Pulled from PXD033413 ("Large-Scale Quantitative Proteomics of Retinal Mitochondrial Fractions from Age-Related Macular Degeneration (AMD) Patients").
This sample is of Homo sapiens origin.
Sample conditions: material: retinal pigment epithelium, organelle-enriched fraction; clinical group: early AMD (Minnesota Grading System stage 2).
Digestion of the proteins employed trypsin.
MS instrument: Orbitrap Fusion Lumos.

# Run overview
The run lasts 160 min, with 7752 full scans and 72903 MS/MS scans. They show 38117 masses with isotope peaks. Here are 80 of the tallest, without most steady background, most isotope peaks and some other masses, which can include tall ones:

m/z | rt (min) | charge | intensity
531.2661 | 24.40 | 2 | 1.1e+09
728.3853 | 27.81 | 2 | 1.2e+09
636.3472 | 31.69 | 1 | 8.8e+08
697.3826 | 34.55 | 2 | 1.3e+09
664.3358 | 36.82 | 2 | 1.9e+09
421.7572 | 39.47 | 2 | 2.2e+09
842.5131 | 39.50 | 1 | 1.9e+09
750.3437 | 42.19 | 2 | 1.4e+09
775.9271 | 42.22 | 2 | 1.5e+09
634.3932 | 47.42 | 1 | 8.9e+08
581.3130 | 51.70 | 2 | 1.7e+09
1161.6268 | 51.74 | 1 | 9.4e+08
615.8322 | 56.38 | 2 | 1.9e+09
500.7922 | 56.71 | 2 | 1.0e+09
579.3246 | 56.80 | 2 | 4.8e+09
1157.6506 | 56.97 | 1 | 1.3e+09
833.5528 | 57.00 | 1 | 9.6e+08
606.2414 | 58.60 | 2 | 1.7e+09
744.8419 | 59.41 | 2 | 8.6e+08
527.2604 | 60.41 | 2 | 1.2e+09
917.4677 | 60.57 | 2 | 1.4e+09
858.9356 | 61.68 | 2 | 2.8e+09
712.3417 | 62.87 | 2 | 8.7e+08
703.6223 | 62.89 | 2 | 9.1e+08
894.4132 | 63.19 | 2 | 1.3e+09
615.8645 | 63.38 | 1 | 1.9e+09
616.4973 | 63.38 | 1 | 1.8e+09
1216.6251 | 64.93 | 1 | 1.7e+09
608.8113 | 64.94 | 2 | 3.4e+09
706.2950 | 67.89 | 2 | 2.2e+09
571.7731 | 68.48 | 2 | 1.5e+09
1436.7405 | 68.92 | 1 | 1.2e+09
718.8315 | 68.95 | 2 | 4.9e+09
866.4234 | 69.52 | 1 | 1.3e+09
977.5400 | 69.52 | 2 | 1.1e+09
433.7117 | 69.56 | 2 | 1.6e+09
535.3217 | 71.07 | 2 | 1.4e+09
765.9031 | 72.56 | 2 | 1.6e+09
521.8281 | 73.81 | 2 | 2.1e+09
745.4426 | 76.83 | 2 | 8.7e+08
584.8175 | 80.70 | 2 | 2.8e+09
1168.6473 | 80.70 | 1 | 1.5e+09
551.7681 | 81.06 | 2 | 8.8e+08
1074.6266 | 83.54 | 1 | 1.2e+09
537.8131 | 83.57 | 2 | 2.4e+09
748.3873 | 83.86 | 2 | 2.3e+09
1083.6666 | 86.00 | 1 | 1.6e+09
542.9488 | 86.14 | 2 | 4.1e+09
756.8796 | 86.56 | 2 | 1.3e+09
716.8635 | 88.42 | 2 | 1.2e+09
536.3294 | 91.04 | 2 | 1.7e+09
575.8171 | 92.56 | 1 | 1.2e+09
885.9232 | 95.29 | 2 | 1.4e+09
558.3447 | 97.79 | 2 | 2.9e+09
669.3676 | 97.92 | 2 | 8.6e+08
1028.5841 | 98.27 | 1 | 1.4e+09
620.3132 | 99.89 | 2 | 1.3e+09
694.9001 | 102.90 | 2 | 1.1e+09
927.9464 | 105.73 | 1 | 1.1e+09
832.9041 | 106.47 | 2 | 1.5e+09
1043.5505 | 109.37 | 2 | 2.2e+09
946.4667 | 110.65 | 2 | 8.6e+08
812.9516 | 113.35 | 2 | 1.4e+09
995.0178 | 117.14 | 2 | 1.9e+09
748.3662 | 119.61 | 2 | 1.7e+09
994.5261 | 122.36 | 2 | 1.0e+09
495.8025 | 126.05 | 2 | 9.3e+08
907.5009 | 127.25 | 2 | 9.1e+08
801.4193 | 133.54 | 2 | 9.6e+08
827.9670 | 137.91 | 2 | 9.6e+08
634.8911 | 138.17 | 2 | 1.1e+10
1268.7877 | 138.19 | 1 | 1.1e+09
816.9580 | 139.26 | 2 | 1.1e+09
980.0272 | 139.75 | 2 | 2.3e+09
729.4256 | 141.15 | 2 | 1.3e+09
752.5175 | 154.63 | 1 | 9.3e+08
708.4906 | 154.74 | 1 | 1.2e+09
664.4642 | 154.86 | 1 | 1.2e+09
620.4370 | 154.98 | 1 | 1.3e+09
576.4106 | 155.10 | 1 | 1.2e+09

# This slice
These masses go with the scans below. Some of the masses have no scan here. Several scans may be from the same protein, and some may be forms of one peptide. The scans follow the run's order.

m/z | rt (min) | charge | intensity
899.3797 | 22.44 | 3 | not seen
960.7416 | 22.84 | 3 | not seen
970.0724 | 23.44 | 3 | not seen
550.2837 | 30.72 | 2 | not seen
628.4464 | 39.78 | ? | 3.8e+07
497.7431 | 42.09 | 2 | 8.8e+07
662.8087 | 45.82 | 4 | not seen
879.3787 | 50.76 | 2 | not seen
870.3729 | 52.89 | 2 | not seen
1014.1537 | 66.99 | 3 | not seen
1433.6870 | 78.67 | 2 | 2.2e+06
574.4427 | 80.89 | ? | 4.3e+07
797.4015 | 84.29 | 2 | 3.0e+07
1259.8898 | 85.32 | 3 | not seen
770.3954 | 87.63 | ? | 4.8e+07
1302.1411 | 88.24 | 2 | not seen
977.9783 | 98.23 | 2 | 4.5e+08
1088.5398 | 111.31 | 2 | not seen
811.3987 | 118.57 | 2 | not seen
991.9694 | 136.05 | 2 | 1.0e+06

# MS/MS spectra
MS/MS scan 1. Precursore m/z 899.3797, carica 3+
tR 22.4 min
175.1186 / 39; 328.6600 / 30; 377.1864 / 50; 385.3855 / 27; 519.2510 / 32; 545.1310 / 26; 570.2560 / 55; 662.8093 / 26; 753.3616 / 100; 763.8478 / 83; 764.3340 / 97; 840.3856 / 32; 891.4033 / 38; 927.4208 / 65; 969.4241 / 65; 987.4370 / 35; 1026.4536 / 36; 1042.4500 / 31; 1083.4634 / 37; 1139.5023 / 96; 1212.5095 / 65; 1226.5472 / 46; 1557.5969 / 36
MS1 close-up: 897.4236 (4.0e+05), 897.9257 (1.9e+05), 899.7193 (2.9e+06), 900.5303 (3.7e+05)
Best match: EGPREEEAAGGEEESPDSSPHGEASR
Match confidence: 99%
From: Chloride intracellular channel protein 6 (CLIC6, Q96NY7)
Explained peaks: y1 = 175.1186 | y6++ = 328.6600 | y7++ = 377.1864 | y5 = 519.2510 | y11++ = 570.2560 | y7 = 753.3616 | y8 = 840.3856 | y9 = 927.4208 | b9 = 969.4241 | b10 = 1026.4536 | y10 = 1042.4500 | b11 = 1083.4634 | y11 = 1139.5023 | b12 = 1212.5095 | y12 = 1226.5472

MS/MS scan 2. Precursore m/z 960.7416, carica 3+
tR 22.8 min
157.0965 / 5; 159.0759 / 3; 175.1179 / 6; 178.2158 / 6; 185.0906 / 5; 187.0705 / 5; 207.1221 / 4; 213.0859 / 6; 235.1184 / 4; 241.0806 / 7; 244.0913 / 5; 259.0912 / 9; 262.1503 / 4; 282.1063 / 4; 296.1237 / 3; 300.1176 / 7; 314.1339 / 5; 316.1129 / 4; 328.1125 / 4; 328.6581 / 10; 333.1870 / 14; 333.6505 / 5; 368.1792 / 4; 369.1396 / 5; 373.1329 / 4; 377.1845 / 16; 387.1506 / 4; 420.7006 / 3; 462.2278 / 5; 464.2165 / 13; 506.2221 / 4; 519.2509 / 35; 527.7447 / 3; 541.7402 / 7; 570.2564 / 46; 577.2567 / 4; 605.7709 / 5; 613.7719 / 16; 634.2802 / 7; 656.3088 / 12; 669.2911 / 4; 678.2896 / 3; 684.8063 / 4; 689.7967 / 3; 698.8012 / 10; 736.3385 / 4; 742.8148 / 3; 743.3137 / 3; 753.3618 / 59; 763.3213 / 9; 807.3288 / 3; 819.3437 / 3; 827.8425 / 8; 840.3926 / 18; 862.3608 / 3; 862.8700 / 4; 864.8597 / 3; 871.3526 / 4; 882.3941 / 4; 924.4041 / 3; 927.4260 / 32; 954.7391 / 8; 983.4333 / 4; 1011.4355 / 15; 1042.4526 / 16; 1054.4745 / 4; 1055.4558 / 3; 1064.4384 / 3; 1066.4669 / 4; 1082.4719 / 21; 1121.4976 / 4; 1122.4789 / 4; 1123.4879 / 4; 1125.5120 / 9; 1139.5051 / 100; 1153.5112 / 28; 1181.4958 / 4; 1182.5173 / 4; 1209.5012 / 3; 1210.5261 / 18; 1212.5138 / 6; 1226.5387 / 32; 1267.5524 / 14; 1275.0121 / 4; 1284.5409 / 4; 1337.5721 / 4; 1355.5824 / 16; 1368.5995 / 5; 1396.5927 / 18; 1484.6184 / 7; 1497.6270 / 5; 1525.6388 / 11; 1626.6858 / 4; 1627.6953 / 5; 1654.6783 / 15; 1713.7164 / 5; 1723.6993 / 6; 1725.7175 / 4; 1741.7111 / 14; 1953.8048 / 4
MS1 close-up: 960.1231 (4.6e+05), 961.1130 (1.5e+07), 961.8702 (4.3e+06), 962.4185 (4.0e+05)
Compared with scan 1, the neutral mass is about 184.09 Da heavier. The peaks in common include that scan's y5, y6++, y8, y9, y10, y11, y11++ and y12. Shifted by that mass: scan 1's b9 to 1153.5112 (b11 here), b10 to 1210.5261 (b12 here), b11 to 1267.5524 (b13 here), b12 to 1396.5927 (b14 here).
Best match: SPEGPREEEAAGGEEESPDSSPHGEASR
Match confidence: 98%
From: Chloride intracellular channel protein 6 (CLIC6, Q96NY7)
Explained peaks: a2 = 157.0965 | internal-AS = 159.0759 | y1 = 175.1179 | b2 = 185.0906 | internal-EG = 187.0705 | internal-PH-CO = 207.1221 | internal-PD = 213.0859 | internal-PH = 235.1184 | internal-EE-H2O = 241.0806 | internal-GGE = 244.0913 | internal-EE = 259.0912 | y2 = 262.1503 | internal-SPD-H2O = 282.1063 | b3-H2O = 296.1237 | internal-SPD = 300.1176 | b3 = 314.1339 | internal-GEE = 316.1129 | y6++ = 328.6581 | y3 = 333.1870 | internal-GGEE = 373.1329 | internal-SPDS = 387.1506 | y8++ = 420.7006 | y4 = 462.2278 | y9++ = 464.2165 | b9++ = 506.2221 | y5 = 519.2509 | b10++ = 541.7402 | y11++ = 570.2564 | b11++ = 577.2567 | b12++ = 605.7709 | y12++ = 613.7719 | b13++ = 634.2802 | y6 = 656.3088 | y13-H2O++ = 669.2911 | y13++ = 678.2896 | b14-H2O++ = 689.7967 | b14++ = 698.8012 | y14++ = 742.8148 | y14++ M+1 = 743.3137 | b15++ = 763.3213 | y15++ = 807.3288 | b16++ = 827.8425 | y8 = 840.3926 | b17-H2O++ = 862.3608 | b17-H2O++ M+1 = 862.8700 | b17++ = 871.3526 | b8 = 882.3941 | y9 = 927.4260 | p-H2O+++ = 954.7391 | b9 = 1011.4355 | y10 = 1042.4526 | a10 = 1054.4745 | b21++ = 1064.4384 | b10 = 1082.4719 | y11-H2O = 1121.4976 | y11-NH3 = 1122.4789 | y11-NH3 M+1 = 1123.4879 | a11 = 1125.5120 | y11 = 1139.5051 | b11 = 1153.5112 | b23++ = 1181.4958 | y12-NH3 = 1209.5012 | b12 = 1210.5261 | y12 = 1226.5387 | b13 = 1267.5524 | y13-H2O = 1337.5721 | y13 = 1355.5824 | a14 = 1368.5995 | b14 = 1396.5927 | y14 = 1484.6184 | b15 = 1525.6388 | a16 = 1626.6858 | a16 M+1 = 1627.6953 | b16 = 1654.6783 | a17 = 1713.7164 | b17-H2O = 1723.6993 | b17 = 1741.7111 | b19 = 1953.8048

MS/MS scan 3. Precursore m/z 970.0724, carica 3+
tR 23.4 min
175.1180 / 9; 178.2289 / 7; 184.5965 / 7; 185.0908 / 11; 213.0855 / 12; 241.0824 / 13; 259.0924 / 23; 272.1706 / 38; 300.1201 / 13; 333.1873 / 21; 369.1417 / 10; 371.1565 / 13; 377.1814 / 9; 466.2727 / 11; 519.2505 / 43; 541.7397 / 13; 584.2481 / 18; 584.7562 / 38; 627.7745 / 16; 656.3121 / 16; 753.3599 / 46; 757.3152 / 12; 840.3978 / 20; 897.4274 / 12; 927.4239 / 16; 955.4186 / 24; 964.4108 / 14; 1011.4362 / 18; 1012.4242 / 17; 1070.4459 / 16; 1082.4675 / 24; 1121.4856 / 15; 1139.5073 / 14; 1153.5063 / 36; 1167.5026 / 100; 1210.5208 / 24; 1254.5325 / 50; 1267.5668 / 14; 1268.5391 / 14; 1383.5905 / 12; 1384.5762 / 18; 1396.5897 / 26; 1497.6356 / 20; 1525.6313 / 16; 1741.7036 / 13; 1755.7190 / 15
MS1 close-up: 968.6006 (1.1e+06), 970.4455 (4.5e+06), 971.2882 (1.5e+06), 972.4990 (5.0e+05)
Relative to scan 2, the neutral mass is about 27.99 Da heavier. Recurring here: scan 2's b14, b15, b17, y1, y3, y5, y6 and y8. Moved by the same mass, divided by the ion's charge: scan 2's y9 to 955.4186, y10 to 1070.4459, y11 to 1167.5026, y11++ to 584.2481, y12 to 1254.5325.
Best match: SPEGPREEEAAGGEEESPDS(+27.99)SPHGEASR
Match confidence: 80%
Alternatives: SPEGPREEEAAGGEEESPDSS(+27.99)PHGEASR (confidence 5%)
From: Chloride intracellular channel protein 6 (CLIC6, Q96NY7)
Explained peaks for the first candidate: y1 = 175.1180 | b2 = 185.0908 | internal-PD = 213.0855 | internal-EE-H2O = 241.0824 | internal-EE = 259.0924 | internal-SPD = 300.1201 | y3 = 333.1873 | b4 = 371.1565 | b7++ = 377.1814 | y5 = 519.2505 | b10++ = 541.7397 | y11++ = 584.2481 | y12++ = 627.7745 | y6 = 656.3121 | b7 = 753.3599 | y8 = 840.3978 | y9 = 955.4186 | p-NH3+++ = 964.4108 | b9 = 1011.4362 | y10 = 1070.4459 | b10 = 1082.4675 | b11 = 1153.5063 | y11 = 1167.5026 | b12 = 1210.5208 | y12 = 1254.5325 | b13 = 1267.5668 | y13 = 1383.5905 | b14 = 1396.5897 | a15 = 1497.6356 | b15 = 1525.6313 | b17 = 1741.7036 | y17 = 1755.7190

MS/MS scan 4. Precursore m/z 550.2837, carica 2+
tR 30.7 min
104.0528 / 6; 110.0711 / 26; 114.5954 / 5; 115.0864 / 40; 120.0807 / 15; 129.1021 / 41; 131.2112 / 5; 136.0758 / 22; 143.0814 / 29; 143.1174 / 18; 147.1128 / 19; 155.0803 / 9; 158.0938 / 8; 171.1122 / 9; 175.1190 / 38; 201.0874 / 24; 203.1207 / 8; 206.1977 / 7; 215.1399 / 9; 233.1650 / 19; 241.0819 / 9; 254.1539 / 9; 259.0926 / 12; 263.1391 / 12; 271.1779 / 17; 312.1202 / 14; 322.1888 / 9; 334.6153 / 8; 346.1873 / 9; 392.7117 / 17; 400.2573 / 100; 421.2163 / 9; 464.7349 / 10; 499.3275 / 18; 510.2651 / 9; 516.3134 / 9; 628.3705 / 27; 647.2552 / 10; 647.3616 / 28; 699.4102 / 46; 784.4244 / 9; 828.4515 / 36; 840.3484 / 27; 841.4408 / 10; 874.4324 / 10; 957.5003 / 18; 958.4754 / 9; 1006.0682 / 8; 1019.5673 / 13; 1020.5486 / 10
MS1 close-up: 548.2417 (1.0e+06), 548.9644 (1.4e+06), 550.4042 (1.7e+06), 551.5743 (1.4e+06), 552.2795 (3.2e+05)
Best match: AAEEAEVPGVK
Match confidence: 99%
From: Chloride intracellular channel protein 6 (CLIC6, Q96NY7)
Explained peaks: a2 = 115.0864 | y1-H2O = 129.1021 | b2 = 143.0814 | y1 = 147.1128 | internal-VPG = 254.1539 | y4 = 400.2573 | y5 = 499.3275 | y6 = 628.3705 | y7 = 699.4102 | y8 = 828.4515 | y9 = 957.5003

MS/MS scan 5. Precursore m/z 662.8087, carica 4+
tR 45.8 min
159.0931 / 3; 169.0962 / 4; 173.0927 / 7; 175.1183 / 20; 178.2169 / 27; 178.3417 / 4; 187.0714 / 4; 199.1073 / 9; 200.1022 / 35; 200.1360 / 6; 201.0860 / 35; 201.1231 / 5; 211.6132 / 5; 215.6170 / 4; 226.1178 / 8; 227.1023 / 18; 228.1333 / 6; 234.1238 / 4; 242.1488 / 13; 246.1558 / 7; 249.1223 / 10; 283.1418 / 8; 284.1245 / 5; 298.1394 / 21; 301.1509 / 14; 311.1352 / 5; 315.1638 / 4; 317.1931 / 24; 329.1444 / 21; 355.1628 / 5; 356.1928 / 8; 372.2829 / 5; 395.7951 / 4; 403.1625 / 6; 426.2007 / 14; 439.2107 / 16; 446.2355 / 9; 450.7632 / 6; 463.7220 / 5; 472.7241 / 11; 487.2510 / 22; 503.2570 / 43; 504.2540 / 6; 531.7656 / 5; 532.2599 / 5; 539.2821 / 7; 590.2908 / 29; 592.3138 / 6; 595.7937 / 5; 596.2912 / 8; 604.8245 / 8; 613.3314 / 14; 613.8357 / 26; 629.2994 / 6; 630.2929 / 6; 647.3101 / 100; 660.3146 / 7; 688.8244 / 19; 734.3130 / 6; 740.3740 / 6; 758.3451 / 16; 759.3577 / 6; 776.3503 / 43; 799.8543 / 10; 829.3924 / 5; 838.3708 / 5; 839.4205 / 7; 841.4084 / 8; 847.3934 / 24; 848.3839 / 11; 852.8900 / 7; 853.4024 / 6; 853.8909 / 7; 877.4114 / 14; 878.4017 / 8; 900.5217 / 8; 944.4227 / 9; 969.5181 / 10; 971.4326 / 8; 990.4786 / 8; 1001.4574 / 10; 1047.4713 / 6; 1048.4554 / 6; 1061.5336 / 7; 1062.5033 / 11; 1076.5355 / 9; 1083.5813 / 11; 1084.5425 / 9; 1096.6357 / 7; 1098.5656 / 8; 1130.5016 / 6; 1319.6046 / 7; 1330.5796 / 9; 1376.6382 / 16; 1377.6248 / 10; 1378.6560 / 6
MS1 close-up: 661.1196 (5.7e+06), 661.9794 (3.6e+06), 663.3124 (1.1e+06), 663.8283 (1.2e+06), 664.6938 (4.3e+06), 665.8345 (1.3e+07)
Best match: GAAEPEAQLSNHLAEEGPAEGSGEAAR
Match confidence: 99%
From: Chloride intracellular channel protein 6 (CLIC6, Q96NY7)
Explained peaks: internal-PA = 169.0962 | internal-AE-CO = 173.0927 | y1 = 175.1183 | internal-EG = 187.0714 | internal-EP-CO = 199.1073 | b3 = 200.1022 | internal-AE = 201.0860 | internal-LS = 201.1231 | internal-GPA = 226.1178 | internal-EP = 227.1023 | internal-QL = 242.1488 | y2 = 246.1558 | internal-EGP = 284.1245 | internal-AEP = 298.1394 | a4 = 301.1509 | b4-H2O = 311.1352 | internal-LSN = 315.1638 | y3 = 317.1931 | b4 = 329.1444 | internal-EGPA = 355.1628 | b5 = 426.2007 | y4 = 446.2355 | y10-H2O++ = 463.7220 | y10++ = 472.7241 | y5 = 503.2570 | internal-PEAQL = 539.2821 | y6 = 590.2908 | y7-H2O = 629.2994 | y7 = 647.3101 | y8-H2O = 758.3451 | y8 = 776.3503 | y9 = 847.3934 | b17++ = 852.8900 | y11 = 1001.4574 | y12 = 1130.5016 | y14 = 1330.5796

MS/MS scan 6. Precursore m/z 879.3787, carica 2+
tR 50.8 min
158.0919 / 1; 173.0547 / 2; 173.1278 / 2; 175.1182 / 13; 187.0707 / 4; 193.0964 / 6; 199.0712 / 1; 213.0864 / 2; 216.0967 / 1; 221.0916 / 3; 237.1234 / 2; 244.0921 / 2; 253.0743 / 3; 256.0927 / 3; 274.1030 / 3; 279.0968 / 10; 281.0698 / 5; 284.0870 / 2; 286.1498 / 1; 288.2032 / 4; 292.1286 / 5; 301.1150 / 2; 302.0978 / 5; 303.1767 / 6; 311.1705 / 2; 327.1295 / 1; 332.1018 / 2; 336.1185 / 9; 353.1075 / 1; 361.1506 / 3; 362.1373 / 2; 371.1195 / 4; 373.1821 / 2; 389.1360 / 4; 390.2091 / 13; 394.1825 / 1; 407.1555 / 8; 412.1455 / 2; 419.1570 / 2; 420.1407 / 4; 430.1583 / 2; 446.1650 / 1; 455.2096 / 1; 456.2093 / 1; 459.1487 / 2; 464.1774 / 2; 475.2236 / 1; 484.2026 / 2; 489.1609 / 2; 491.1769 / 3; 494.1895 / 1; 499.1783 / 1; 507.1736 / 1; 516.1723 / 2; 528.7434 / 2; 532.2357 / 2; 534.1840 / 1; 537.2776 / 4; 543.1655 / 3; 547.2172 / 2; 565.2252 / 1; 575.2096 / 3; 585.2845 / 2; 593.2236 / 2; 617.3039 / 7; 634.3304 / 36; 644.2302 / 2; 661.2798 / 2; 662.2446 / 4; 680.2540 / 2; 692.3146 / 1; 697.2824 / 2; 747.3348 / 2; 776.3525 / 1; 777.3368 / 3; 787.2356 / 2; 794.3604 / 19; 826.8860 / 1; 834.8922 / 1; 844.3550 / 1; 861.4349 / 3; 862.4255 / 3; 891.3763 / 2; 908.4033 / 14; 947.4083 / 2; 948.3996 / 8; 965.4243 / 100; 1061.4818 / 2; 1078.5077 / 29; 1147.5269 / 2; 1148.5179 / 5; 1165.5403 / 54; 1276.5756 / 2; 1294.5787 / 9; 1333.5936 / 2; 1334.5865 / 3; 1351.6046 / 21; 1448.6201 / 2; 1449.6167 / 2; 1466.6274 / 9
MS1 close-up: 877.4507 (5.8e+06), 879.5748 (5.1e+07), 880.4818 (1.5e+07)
Best match: AGYDGESIGNC(+57.02)PFSQR
Match confidence: 99%
From: Chloride intracellular channel protein 6 (CLIC6, Q96NY7)
Explained peaks: y1-NH3 = 158.0919 | internal-DG = 173.0547 | y1 = 175.1182 | internal-GE = 187.0707 | internal-GY-CO = 193.0964 | internal-SQ = 216.0967 | internal-GY = 221.0916 | internal-GES-H2O = 256.0927 | internal-GES = 274.1030 | internal-YD = 279.0968 | internal-DGE-H2O = 284.0870 | y2-NH3 = 286.1498 | b3 = 292.1286 | internal-DGE = 302.0978 | y2 = 303.1767 | internal-GNC(+57.02) = 332.1018 | internal-GYD = 336.1185 | y3-NH3 = 373.1821 | y3 = 390.2091 | b4 = 407.1555 | b5-H2O = 446.1650 | b5 = 464.1774 | y4 = 537.2776 | a6 = 565.2252 | b6-H2O = 575.2096 | b6 = 593.2236 | y5-NH3 = 617.3039 | y5 = 634.3304 | b7-H2O = 662.2446 | b7 = 680.2540 | y6-H2O = 776.3525 | y6-NH3 = 777.3368 | y6 = 794.3604 | y7-NH3 = 891.3763 | y7 = 908.4033 | y8-H2O = 947.4083 | y8-NH3 = 948.3996 | y8 = 965.4243 | y9-NH3 = 1061.4818 | y9 = 1078.5077 | y10-H2O = 1147.5269 | y10-NH3 = 1148.5179 | y10 = 1165.5403 | y11-H2O = 1276.5756 | y11 = 1294.5787 | y12-H2O = 1333.5936 | y12-NH3 = 1334.5865 | y12 = 1351.6046 | y13-H2O = 1448.6201 | y13-NH3 = 1449.6167 | y13 = 1466.6274

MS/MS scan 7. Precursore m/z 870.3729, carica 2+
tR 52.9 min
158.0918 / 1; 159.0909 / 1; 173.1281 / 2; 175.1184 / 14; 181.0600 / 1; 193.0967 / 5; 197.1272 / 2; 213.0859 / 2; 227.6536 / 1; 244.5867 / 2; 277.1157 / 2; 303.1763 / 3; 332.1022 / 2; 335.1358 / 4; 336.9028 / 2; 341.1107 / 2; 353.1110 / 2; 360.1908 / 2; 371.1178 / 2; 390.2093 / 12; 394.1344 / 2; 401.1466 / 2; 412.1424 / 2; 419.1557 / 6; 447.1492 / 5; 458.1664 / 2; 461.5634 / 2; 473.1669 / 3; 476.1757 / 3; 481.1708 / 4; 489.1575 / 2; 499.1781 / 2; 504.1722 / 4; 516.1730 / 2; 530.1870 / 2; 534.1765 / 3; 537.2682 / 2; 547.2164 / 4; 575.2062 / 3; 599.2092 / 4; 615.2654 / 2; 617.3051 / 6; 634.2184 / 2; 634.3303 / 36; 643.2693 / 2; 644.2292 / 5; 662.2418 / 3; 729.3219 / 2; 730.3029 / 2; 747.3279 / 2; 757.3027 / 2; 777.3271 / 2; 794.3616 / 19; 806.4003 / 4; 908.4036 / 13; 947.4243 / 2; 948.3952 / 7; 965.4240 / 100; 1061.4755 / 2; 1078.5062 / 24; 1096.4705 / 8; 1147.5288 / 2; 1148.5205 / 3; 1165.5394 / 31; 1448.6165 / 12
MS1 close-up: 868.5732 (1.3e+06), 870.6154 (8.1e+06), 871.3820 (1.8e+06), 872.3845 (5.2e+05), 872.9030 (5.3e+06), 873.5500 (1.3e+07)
Against scan 6, the neutral mass is about 18.01 Da lighter. Recurring here: that scan's y2, y3, y5, y6, y7, y8, y9 and y10. Shifted by that mass: that scan's b6 to 575.2062, b7 to 662.2418, y13 to 1448.6165.
Best match: AGYD(-18.01)GESIGNC(+57.02)PFSQR
Match confidence: 60%
Alternatives: AGYDGE(-18.01)SIGNC(+57.02)PFSQR (confidence 30%)
From: Chloride intracellular channel protein 6 (CLIC6, Q96NY7)
Explained peaks for the first candidate: y1-NH3 = 158.0918 | y1 = 175.1184 | y2 = 303.1763 | internal-GNC(+57.02) = 332.1022 | internal-D(-18.01)GES = 371.1178 | y3 = 390.2093 | internal-YD(-18.01)GE = 447.1492 | a6 = 547.2164 | b6 = 575.2062 | y5-NH3 = 617.3051 | y5 = 634.3303 | b7-H2O = 644.2292 | b7 = 662.2418 | y6-NH3 = 777.3271 | y6 = 794.3616 | y7 = 908.4036 | y8-NH3 = 948.3952 | y8 = 965.4240 | y9-NH3 = 1061.4755 | y9 = 1078.5062 | y10-H2O = 1147.5288 | y10-NH3 = 1148.5205 | y10 = 1165.5394 | y13 = 1448.6165

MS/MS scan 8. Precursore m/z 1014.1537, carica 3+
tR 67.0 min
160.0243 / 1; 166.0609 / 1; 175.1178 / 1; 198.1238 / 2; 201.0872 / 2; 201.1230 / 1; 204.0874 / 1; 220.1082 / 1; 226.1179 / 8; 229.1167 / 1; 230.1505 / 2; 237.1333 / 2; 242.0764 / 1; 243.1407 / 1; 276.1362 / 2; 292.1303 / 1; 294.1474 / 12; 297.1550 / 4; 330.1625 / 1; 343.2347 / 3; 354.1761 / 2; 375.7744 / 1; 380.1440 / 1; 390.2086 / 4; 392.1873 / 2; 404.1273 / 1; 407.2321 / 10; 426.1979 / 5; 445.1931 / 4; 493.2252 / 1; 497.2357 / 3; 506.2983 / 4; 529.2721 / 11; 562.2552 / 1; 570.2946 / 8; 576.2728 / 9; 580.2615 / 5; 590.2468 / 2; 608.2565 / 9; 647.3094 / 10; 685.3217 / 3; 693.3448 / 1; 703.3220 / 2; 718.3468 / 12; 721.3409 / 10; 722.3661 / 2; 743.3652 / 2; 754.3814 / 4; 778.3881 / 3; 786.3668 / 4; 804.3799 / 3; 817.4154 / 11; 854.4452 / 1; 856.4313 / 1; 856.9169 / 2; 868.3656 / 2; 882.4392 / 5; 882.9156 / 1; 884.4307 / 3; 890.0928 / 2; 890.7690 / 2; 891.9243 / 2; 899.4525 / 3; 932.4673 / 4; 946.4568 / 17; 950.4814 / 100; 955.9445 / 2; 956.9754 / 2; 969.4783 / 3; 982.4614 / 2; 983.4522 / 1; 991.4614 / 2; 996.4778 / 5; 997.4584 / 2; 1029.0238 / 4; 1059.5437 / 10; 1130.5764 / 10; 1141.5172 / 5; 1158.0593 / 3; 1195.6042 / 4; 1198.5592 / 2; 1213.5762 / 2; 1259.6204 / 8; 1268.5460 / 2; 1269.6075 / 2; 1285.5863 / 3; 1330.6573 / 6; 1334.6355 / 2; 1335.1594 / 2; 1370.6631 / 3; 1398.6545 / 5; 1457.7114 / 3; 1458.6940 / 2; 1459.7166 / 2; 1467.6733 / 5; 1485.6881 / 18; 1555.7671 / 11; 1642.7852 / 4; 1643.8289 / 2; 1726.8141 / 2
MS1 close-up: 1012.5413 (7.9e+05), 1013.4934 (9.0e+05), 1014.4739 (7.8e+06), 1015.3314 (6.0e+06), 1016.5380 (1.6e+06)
Best match: RVSGEPQQSGDGSLSPQAEAIEVAAGESAGR
Match confidence: 99%
From: Chloride intracellular channel protein 6 (CLIC6, Q96NY7)
Explained peaks: y1 = 175.1178 | internal-PQ-CO = 198.1238 | internal-AE = 201.0872 | internal-SL = 201.1230 | internal-PQ = 226.1179 | internal-EV = 229.1167 | internal-PQA = 297.1550 | internal-PQQ = 354.1761 | y4 = 390.2086 | internal-PQAE = 426.1979 | internal-PQAEA = 497.2357 | b5 = 529.2721 | b11-H2O++ = 562.2552 | y6 = 576.2728 | y7 = 647.3094 | y8 = 718.3468 | y15-NH3++ = 721.3409 | b7 = 754.3814 | y16++ = 778.3881 | y9 = 817.4154 | a8 = 854.4452 | b8 = 882.4392 | b18-NH3++ = 882.9156 | y10 = 946.4568 | b19++ = 955.9445 | b9 = 969.4783 | b20-H2O++ = 982.4614 | b20++ = 991.4614 | y11 = 1059.5437 | y12 = 1130.5764 | b11 = 1141.5172 | y13 = 1259.6204 | b13-NH3 = 1268.5460 | y14 = 1330.6573 | a14 = 1370.6631 | b14 = 1398.6545 | b15-H2O = 1467.6733 | b15 = 1485.6881 | y16 = 1555.7671 | y17 = 1642.7852

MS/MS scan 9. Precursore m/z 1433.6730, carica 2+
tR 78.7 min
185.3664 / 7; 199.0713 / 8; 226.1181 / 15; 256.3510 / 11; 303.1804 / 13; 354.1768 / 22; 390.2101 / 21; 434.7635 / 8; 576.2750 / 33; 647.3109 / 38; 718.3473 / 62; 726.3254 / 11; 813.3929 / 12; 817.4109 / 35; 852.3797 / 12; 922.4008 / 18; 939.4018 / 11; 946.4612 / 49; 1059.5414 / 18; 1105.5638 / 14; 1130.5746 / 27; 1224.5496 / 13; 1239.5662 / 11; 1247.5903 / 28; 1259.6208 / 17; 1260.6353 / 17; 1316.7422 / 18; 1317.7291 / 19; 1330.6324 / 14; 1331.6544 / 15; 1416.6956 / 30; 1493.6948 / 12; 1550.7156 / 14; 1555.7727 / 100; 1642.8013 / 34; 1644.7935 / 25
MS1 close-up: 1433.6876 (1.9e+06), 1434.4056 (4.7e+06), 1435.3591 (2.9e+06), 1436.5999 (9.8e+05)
Best match: VSGEPQQSGD(-18.01)GSLSPQAEAIEVAAGESAGR
Match confidence: 25%
Alternatives: VSGEPQQS(-18.01)GDGSLSPQAEAIEVAAGESAGR (confidence 5%); VSGEPQQSGDGS(-18.01)LSPQAEAIEVAAGESAGR (confidence 5%)
From: Chloride intracellular channel protein 6 (CLIC6, Q96NY7), if the peptide is right
Explained peaks for the first candidate: b3-H2O = 226.1181 | y3 = 303.1804 | internal-PQQ = 354.1768 | y4 = 390.2101 | y6 = 576.2750 | y7 = 647.3109 | y8 = 718.3473 | y17-NH3++ = 813.3929 | y9 = 817.4109 | b9-H2O = 852.3797 | y10 = 946.4612 | y11 = 1059.5414 | y12 = 1130.5746 | b13 = 1224.5496 | y26++ = 1247.5903 | y13 = 1259.6208 | y13 M+1 = 1260.6353 | y16 = 1555.7727 | y17 = 1642.8013

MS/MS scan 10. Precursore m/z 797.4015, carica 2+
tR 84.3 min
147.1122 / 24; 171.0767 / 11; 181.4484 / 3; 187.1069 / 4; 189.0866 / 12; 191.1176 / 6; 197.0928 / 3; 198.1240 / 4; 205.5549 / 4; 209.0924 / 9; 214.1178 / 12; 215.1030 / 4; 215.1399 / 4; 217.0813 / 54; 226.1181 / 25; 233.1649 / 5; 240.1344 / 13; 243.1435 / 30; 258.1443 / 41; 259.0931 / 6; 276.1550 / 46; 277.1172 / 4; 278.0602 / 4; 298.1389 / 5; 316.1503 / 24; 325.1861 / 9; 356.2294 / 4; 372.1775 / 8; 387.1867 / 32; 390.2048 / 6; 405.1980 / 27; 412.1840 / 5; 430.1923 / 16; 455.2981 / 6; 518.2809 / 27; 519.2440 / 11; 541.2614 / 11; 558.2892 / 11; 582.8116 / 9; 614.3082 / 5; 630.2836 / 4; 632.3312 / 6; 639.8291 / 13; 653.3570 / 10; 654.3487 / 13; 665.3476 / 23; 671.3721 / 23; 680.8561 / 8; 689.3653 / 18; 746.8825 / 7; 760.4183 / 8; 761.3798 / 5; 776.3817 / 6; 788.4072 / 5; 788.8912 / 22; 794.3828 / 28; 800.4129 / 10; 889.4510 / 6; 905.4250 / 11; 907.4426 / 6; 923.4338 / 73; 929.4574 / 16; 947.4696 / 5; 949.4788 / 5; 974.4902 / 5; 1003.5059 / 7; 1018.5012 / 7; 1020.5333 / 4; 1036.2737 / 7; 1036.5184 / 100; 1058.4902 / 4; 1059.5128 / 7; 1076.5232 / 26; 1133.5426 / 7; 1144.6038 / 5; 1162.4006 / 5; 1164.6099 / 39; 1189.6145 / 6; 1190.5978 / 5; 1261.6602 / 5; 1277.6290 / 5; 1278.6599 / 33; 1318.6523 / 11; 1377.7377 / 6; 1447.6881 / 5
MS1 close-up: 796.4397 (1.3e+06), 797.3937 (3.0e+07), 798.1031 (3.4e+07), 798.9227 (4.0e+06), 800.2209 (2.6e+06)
Best match: TDVNKIEEFLEEK
Match confidence: 99%
From: Chloride intracellular channel protein 6 (CLIC6, Q96NY7)
Explained peaks: y1 = 147.1122 | internal-DV-CO = 187.1069 | a2 = 189.0866 | internal-VN = 214.1178 | internal-DV = 215.1030 | b2 = 217.0813 | internal-NK = 243.1435 | y2-H2O = 258.1443 | internal-EE = 259.0931 | y2 = 276.1550 | internal-EF = 277.1172 | b3-H2O = 298.1389 | b3 = 316.1503 | internal-NKI = 356.2294 | internal-IEE = 372.1775 | y3-H2O = 387.1867 | internal-EFL = 390.2048 | y3 = 405.1980 | b4-H2O = 412.1840 | b4 = 430.1923 | internal-VNKI = 455.2981 | y4 = 518.2809 | internal-IEEF = 519.2440 | b5-NH3 = 541.2614 | b5 = 558.2892 | y9++ = 582.8116 | y10++ = 639.8291 | b6-H2O = 653.3570 | b6-NH3 = 654.3487 | y5 = 665.3476 | b6 = 671.3721 | y11-NH3++ = 680.8561 | y11++ = 689.3653 | y12++ = 746.8825 | y6-H2O = 776.3817 | p-H2O++ = 788.4072 | p-NH3++ = 788.8912 | y6 = 794.3828 | b7 = 800.4129 | y7-H2O = 905.4250 | y7 = 923.4338 | b8 = 929.4574 | y8-H2O = 1018.5012 | y8 = 1036.5184 | b9 = 1076.5232 | y9 = 1164.6099 | b10 = 1189.6145 | y10 = 1278.6599 | b11 = 1318.6523 | y11 = 1377.7377 | b12 = 1447.6881

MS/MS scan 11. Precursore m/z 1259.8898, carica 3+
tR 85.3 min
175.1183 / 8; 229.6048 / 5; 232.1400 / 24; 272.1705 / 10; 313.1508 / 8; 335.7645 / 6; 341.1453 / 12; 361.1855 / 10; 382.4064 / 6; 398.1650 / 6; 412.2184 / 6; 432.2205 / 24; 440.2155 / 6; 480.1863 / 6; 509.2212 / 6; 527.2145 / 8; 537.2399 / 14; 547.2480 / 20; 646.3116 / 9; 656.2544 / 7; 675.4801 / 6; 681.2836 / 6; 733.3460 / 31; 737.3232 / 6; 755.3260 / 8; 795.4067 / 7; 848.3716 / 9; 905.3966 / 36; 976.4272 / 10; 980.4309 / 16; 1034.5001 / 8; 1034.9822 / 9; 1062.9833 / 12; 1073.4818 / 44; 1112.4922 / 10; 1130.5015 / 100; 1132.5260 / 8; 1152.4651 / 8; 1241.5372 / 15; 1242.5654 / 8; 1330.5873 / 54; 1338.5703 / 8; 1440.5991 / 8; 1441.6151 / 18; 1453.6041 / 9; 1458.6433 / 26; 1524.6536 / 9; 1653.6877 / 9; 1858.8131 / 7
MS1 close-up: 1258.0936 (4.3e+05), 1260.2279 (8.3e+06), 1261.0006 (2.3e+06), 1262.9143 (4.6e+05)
Best match: VGD(-18.01)SVDAEGPAGDSVDAEGPLGDNIQAEGPAGDSVDAEGR
Match confidence: 40%
Alternatives: VGDSVD(-18.01)AEGPAGDSVDAEGPLGDNIQAEGPAGDSVDAEGR (confidence 30%); VGDS(-18.01)VDAEGPAGDSVDAEGPLGDNIQAEGPAGDSVDAEGR (confidence 10%)
From: Chloride intracellular channel protein 6 (CLIC6, Q96NY7), if the peptide is right
Explained peaks for the first candidate: y1 = 175.1183 | y2 = 232.1400 | a4 = 313.1508 | b4 = 341.1453 | y3 = 361.1855 | a5 = 412.2184 | y4 = 432.2205 | b5 = 440.2155 | y11++ = 537.2399 | y5 = 547.2480 | y6 = 646.3116 | y7 = 733.3460 | b8-H2O = 737.3232 | b8 = 755.3260 | y8 = 848.3716 | y9 = 905.3966 | y10 = 976.4272 | b11 = 980.4309 | y21++ = 1034.5001 | y22++ = 1062.9833 | y11 = 1073.4818 | y12-H2O = 1112.4922 | y12 = 1130.5015 | b13 = 1152.4651 | y13-H2O = 1241.5372 | y14 = 1330.5873 | b15 = 1338.5703 | y15-NH3 = 1441.6151 | b16 = 1453.6041 | y15 = 1458.6433 | b17 = 1524.6536 | b18 = 1653.6877

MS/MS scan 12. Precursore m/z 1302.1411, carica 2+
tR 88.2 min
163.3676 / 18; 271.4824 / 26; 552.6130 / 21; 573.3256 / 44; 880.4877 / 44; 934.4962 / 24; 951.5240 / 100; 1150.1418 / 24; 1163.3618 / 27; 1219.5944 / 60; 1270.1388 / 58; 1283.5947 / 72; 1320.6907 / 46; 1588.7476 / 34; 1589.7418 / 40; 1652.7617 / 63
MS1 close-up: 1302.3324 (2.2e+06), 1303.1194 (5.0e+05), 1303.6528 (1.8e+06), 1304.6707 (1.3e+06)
Best match: KPADLQNLAPGTNPPFM(+15.99)TFDGEVK
Match confidence: 60%
From: Chloride intracellular channel protein 6 (CLIC6, Q96NY7), if the peptide is right
Explained peaks: b8 = 880.4877 | b9-NH3 = 934.4962 | b9 = 951.5240 | y11-CH4SO = 1219.5944 | p-CH4SO++ = 1270.1388 | y11 = 1283.5947 | b13 = 1320.6907 | y15 = 1652.7617

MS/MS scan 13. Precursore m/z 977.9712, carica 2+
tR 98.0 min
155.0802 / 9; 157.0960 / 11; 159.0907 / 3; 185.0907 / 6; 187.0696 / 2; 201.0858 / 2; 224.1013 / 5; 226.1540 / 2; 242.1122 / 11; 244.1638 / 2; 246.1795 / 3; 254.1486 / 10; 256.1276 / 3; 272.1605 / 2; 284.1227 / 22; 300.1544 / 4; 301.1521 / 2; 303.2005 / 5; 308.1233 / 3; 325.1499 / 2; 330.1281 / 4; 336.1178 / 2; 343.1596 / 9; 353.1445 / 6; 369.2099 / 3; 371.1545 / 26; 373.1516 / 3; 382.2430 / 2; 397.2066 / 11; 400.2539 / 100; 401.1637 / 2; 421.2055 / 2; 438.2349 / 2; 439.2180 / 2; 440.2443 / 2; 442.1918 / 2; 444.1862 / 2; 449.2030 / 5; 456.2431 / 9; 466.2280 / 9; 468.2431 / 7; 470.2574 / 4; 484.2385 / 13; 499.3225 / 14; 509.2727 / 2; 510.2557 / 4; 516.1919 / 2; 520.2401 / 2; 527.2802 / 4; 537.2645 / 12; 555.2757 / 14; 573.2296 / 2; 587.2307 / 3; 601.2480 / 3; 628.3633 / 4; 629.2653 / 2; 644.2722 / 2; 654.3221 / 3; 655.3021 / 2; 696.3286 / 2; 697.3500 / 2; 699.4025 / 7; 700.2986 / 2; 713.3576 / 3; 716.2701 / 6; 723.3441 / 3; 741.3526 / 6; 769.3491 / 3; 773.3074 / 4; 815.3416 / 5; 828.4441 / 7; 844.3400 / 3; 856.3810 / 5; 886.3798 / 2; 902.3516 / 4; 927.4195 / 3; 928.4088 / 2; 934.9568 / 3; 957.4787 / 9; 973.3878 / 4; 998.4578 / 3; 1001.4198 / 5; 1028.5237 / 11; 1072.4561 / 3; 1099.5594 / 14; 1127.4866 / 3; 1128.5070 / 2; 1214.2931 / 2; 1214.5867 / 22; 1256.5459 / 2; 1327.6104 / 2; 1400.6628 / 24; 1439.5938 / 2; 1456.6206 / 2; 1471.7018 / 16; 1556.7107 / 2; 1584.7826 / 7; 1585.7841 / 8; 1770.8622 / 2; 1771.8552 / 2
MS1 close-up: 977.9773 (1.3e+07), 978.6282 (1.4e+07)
Against scan 4, the neutral mass is about 855.38 Da heavier. The peaks in common include scan 4's y4, y5, y6, y7, y8 and y9. Moved by the same mass: scan 4's b2 to 998.4578 (b10 here).
Best match: SPGELAWDAAEEAEVPGVK
Match confidence: 99%
From: Chloride intracellular channel protein 6 (CLIC6, Q96NY7)
Explained peaks: internal-PG = 155.0802 | a2 = 157.0960 | Imm-W = 159.0907 | b2 = 185.0907 | internal-GE = 187.0696 | internal-AE = 201.0858 | b3-H2O = 224.1013 | b3 = 242.1122 | y2 = 246.1795 | internal-VPG = 254.1486 | internal-PGE = 284.1227 | internal-GEL = 300.1544 | y3 = 303.2005 | internal-AEE = 330.1281 | a4 = 343.1596 | b4-H2O = 353.1445 | b4 = 371.1545 | internal-AWD = 373.1516 | y4-H2O = 382.2430 | internal-PGEL = 397.2066 | y4 = 400.2539 | internal-AAEE = 401.1637 | internal-AWDA = 444.1862 | a5 = 456.2431 | b5-H2O = 466.2280 | internal-PGELA = 468.2431 | b5 = 484.2385 | y5 = 499.3225 | a6 = 527.2802 | b6-H2O = 537.2645 | b6 = 555.2757 | y6 = 628.3633 | internal-PGELAW = 654.3221 | y7 = 699.4025 | a7 = 713.3576 | b7-H2O = 723.3441 | b7 = 741.3526 | y8 = 828.4441 | b8 = 856.3810 | b9 = 927.4195 | y9 = 957.4787 | b10 = 998.4578 | y10 = 1028.5237 | y11 = 1099.5594 | b11 = 1127.4866 | y12 = 1214.5867 | b12 = 1256.5459 | y13 = 1400.6628 | b14 = 1456.6206 | y14 = 1471.7018 | y15 = 1584.7826 | y15 M+1 = 1585.7841 | y17 = 1770.8622 | y17 M+1 = 1771.8552

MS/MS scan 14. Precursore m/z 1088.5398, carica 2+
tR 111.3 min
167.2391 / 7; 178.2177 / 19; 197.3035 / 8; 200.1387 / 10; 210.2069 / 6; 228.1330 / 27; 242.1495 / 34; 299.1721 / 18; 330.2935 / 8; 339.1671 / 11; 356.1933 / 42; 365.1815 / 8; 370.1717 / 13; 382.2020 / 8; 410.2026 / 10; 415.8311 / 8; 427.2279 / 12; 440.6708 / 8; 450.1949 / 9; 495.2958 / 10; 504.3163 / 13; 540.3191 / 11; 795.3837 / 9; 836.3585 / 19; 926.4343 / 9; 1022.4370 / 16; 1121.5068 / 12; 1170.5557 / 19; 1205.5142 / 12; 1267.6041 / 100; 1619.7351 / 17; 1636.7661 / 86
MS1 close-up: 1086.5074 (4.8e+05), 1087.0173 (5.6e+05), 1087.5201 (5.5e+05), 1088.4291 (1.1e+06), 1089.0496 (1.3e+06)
Best match: LQNLAPGTNPPFMTFDGEVK
Match confidence: 90%
From: Chloride intracellular channel protein 6 (CLIC6, Q96NY7)
Explained peaks: internal-NL-CO = 200.1387 | internal-NL = 228.1330 | b2 = 242.1495 | internal-NLA = 299.1721 | b3-NH3 = 339.1671 | b3 = 356.1933 | internal-PGTN = 370.1717 | internal-TNPP = 410.2026 | internal-QNLA = 427.2279 | b5 = 540.3191 | y7 = 795.3837 | y8 = 926.4343 | y10 = 1170.5557 | y11 = 1267.6041 | y15-NH3 = 1619.7351 | y15 = 1636.7661

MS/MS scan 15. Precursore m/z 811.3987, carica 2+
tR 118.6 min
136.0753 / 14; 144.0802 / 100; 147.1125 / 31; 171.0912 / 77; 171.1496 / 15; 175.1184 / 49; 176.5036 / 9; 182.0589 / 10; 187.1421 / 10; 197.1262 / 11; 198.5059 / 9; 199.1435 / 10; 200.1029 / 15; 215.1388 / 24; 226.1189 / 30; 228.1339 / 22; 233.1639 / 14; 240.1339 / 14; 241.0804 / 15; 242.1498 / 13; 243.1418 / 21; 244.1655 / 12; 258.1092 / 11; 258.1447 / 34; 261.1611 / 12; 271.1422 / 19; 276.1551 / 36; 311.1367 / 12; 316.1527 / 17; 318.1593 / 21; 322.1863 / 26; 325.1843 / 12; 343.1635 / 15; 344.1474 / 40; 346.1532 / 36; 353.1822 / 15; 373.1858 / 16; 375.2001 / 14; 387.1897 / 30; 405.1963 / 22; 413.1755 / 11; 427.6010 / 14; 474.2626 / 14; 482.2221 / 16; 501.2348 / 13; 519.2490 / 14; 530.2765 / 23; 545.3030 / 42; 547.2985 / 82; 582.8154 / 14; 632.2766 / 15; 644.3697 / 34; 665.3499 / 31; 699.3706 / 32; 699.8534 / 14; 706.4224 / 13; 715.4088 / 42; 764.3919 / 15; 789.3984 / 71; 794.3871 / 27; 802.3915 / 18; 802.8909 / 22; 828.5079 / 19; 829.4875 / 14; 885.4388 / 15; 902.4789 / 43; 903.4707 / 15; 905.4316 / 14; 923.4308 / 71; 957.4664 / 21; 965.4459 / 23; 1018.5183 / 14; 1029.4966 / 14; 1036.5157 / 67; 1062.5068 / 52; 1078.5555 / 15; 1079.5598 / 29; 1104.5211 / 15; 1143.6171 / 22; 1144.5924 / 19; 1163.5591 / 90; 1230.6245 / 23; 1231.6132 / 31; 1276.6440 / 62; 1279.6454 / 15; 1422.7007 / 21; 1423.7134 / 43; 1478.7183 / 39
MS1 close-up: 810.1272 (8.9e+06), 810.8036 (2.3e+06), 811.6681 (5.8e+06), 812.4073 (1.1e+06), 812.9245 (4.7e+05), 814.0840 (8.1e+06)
Relative to scan 10, the neutral mass is about 27.99 Da heavier. Recurring here: scan 10's y1, y2, y3, y5, y6, y7, y8 and y9++. Moved by the same mass: that scan's b3 to 344.1474, b6 to 699.3706, b8 to 957.4664, b9 to 1104.5211.
Best match: (+27.99)-TDVNKIEEFLEEK
Match confidence: 75%
Alternatives: T(+27.99)DVNKIEEFLEEK (confidence 10%)
From: Chloride intracellular channel protein 6 (CLIC6, Q96NY7)
Explained peaks for the first candidate: y1 = 147.1125 | y2-H2O = 258.1447 | y2 = 276.1551 | a3 = 316.1527 | b3 = 344.1474 | y3-H2O = 387.1897 | y3 = 405.1963 | y9++ = 582.8154 | y5 = 665.3499 | b6 = 699.3706 | y6 = 794.3871 | p-H2O++ = 802.3915 | p-NH3++ = 802.8909 | y7-H2O = 905.4316 | y7 = 923.4308 | b8 = 957.4664 | y8-H2O = 1018.5183 | y8 = 1036.5157 | b9 = 1104.5211

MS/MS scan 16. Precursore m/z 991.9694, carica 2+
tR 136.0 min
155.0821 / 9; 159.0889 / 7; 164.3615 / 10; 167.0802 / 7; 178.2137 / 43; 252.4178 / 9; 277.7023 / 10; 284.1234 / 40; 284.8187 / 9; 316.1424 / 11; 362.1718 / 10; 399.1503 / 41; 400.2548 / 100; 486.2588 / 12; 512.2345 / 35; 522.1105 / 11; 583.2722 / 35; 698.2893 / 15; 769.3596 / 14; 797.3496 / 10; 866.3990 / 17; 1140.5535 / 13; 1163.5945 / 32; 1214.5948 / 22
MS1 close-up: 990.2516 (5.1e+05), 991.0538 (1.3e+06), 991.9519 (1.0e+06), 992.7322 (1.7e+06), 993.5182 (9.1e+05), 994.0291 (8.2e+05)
Best match: (+27.99)-SPGELAWDAAEEAEVPGVK
Match confidence: 35%
Alternatives: S(+27.99)PGELAWDAAEEAEVPGVK (confidence 5%)
From: Chloride intracellular channel protein 6 (CLIC6, Q96NY7), if the peptide is right
Explained peaks for the first candidate: internal-PG = 155.0821 | Imm-W = 159.0889 | internal-PGE = 284.1234 | b4 = 399.1503 | y4 = 400.2548 | b5 = 512.2345 | b6 = 583.2722 | y12 = 1214.5948

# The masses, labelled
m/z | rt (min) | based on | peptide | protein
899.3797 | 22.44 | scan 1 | EGPREEEAAGGEEESPDSSPHGEASR | CLIC6
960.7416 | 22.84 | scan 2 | SPEGPREEEAAGGEEESPDSSPHGEASR | CLIC6
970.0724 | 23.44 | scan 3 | SPEGPREEEAAGGEEESPDS(+27.99)SPHGEASR (site uncertain) | CLIC6
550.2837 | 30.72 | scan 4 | AAEEAEVPGVK | CLIC6
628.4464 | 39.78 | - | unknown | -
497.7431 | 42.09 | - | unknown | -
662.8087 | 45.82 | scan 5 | GAAEPEAQLSNHLAEEGPAEGSGEAAR | CLIC6
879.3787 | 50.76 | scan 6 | AGYDGESIGNC(+57.02)PFSQR | CLIC6
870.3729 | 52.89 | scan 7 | AGYD(-18.01)GESIGNC(+57.02)PFSQR (site uncertain) | CLIC6
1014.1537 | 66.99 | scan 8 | RVSGEPQQSGDGSLSPQAEAIEVAAGESAGR | CLIC6
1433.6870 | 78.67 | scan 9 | VSGEPQQSGD(-18.01)GSLSPQAEAIEVAAGESAGR (only a guess) | CLIC6, if the peptide is right
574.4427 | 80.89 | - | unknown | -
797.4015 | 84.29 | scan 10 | TDVNKIEEFLEEK | CLIC6
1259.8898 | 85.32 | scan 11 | VGD(-18.01)SVDAEGPAGDSVDAEGPLGDNIQAEGPAGDSVDAEGR (only a guess) | CLIC6, if the peptide is right
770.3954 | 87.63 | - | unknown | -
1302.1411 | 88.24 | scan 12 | KPADLQNLAPGTNPPFM(+15.99)TFDGEVK (uncertain) | CLIC6, if the peptide is right
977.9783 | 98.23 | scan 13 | SPGELAWDAAEEAEVPGVK | CLIC6
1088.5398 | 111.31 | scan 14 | LQNLAPGTNPPFMTFDGEVK | CLIC6
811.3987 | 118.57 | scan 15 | (+27.99)-TDVNKIEEFLEEK (site uncertain) | CLIC6
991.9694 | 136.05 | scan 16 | (+27.99)-SPGELAWDAAEEAEVPGVK (only a guess) | CLIC6, if the peptide is right

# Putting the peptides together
- Scans 1, 2, 3, 4, 5, 6, 7, 8, 10, 13, 14 and 15: 9 peptides of Chloride intracellular channel protein 6 (CLIC6, Q96NY7). These scans cover residues 291-340, 377-431, 477-492 and 518-550 of its 704 residues. Scans 9, 11, 12 and 16 may belong here too.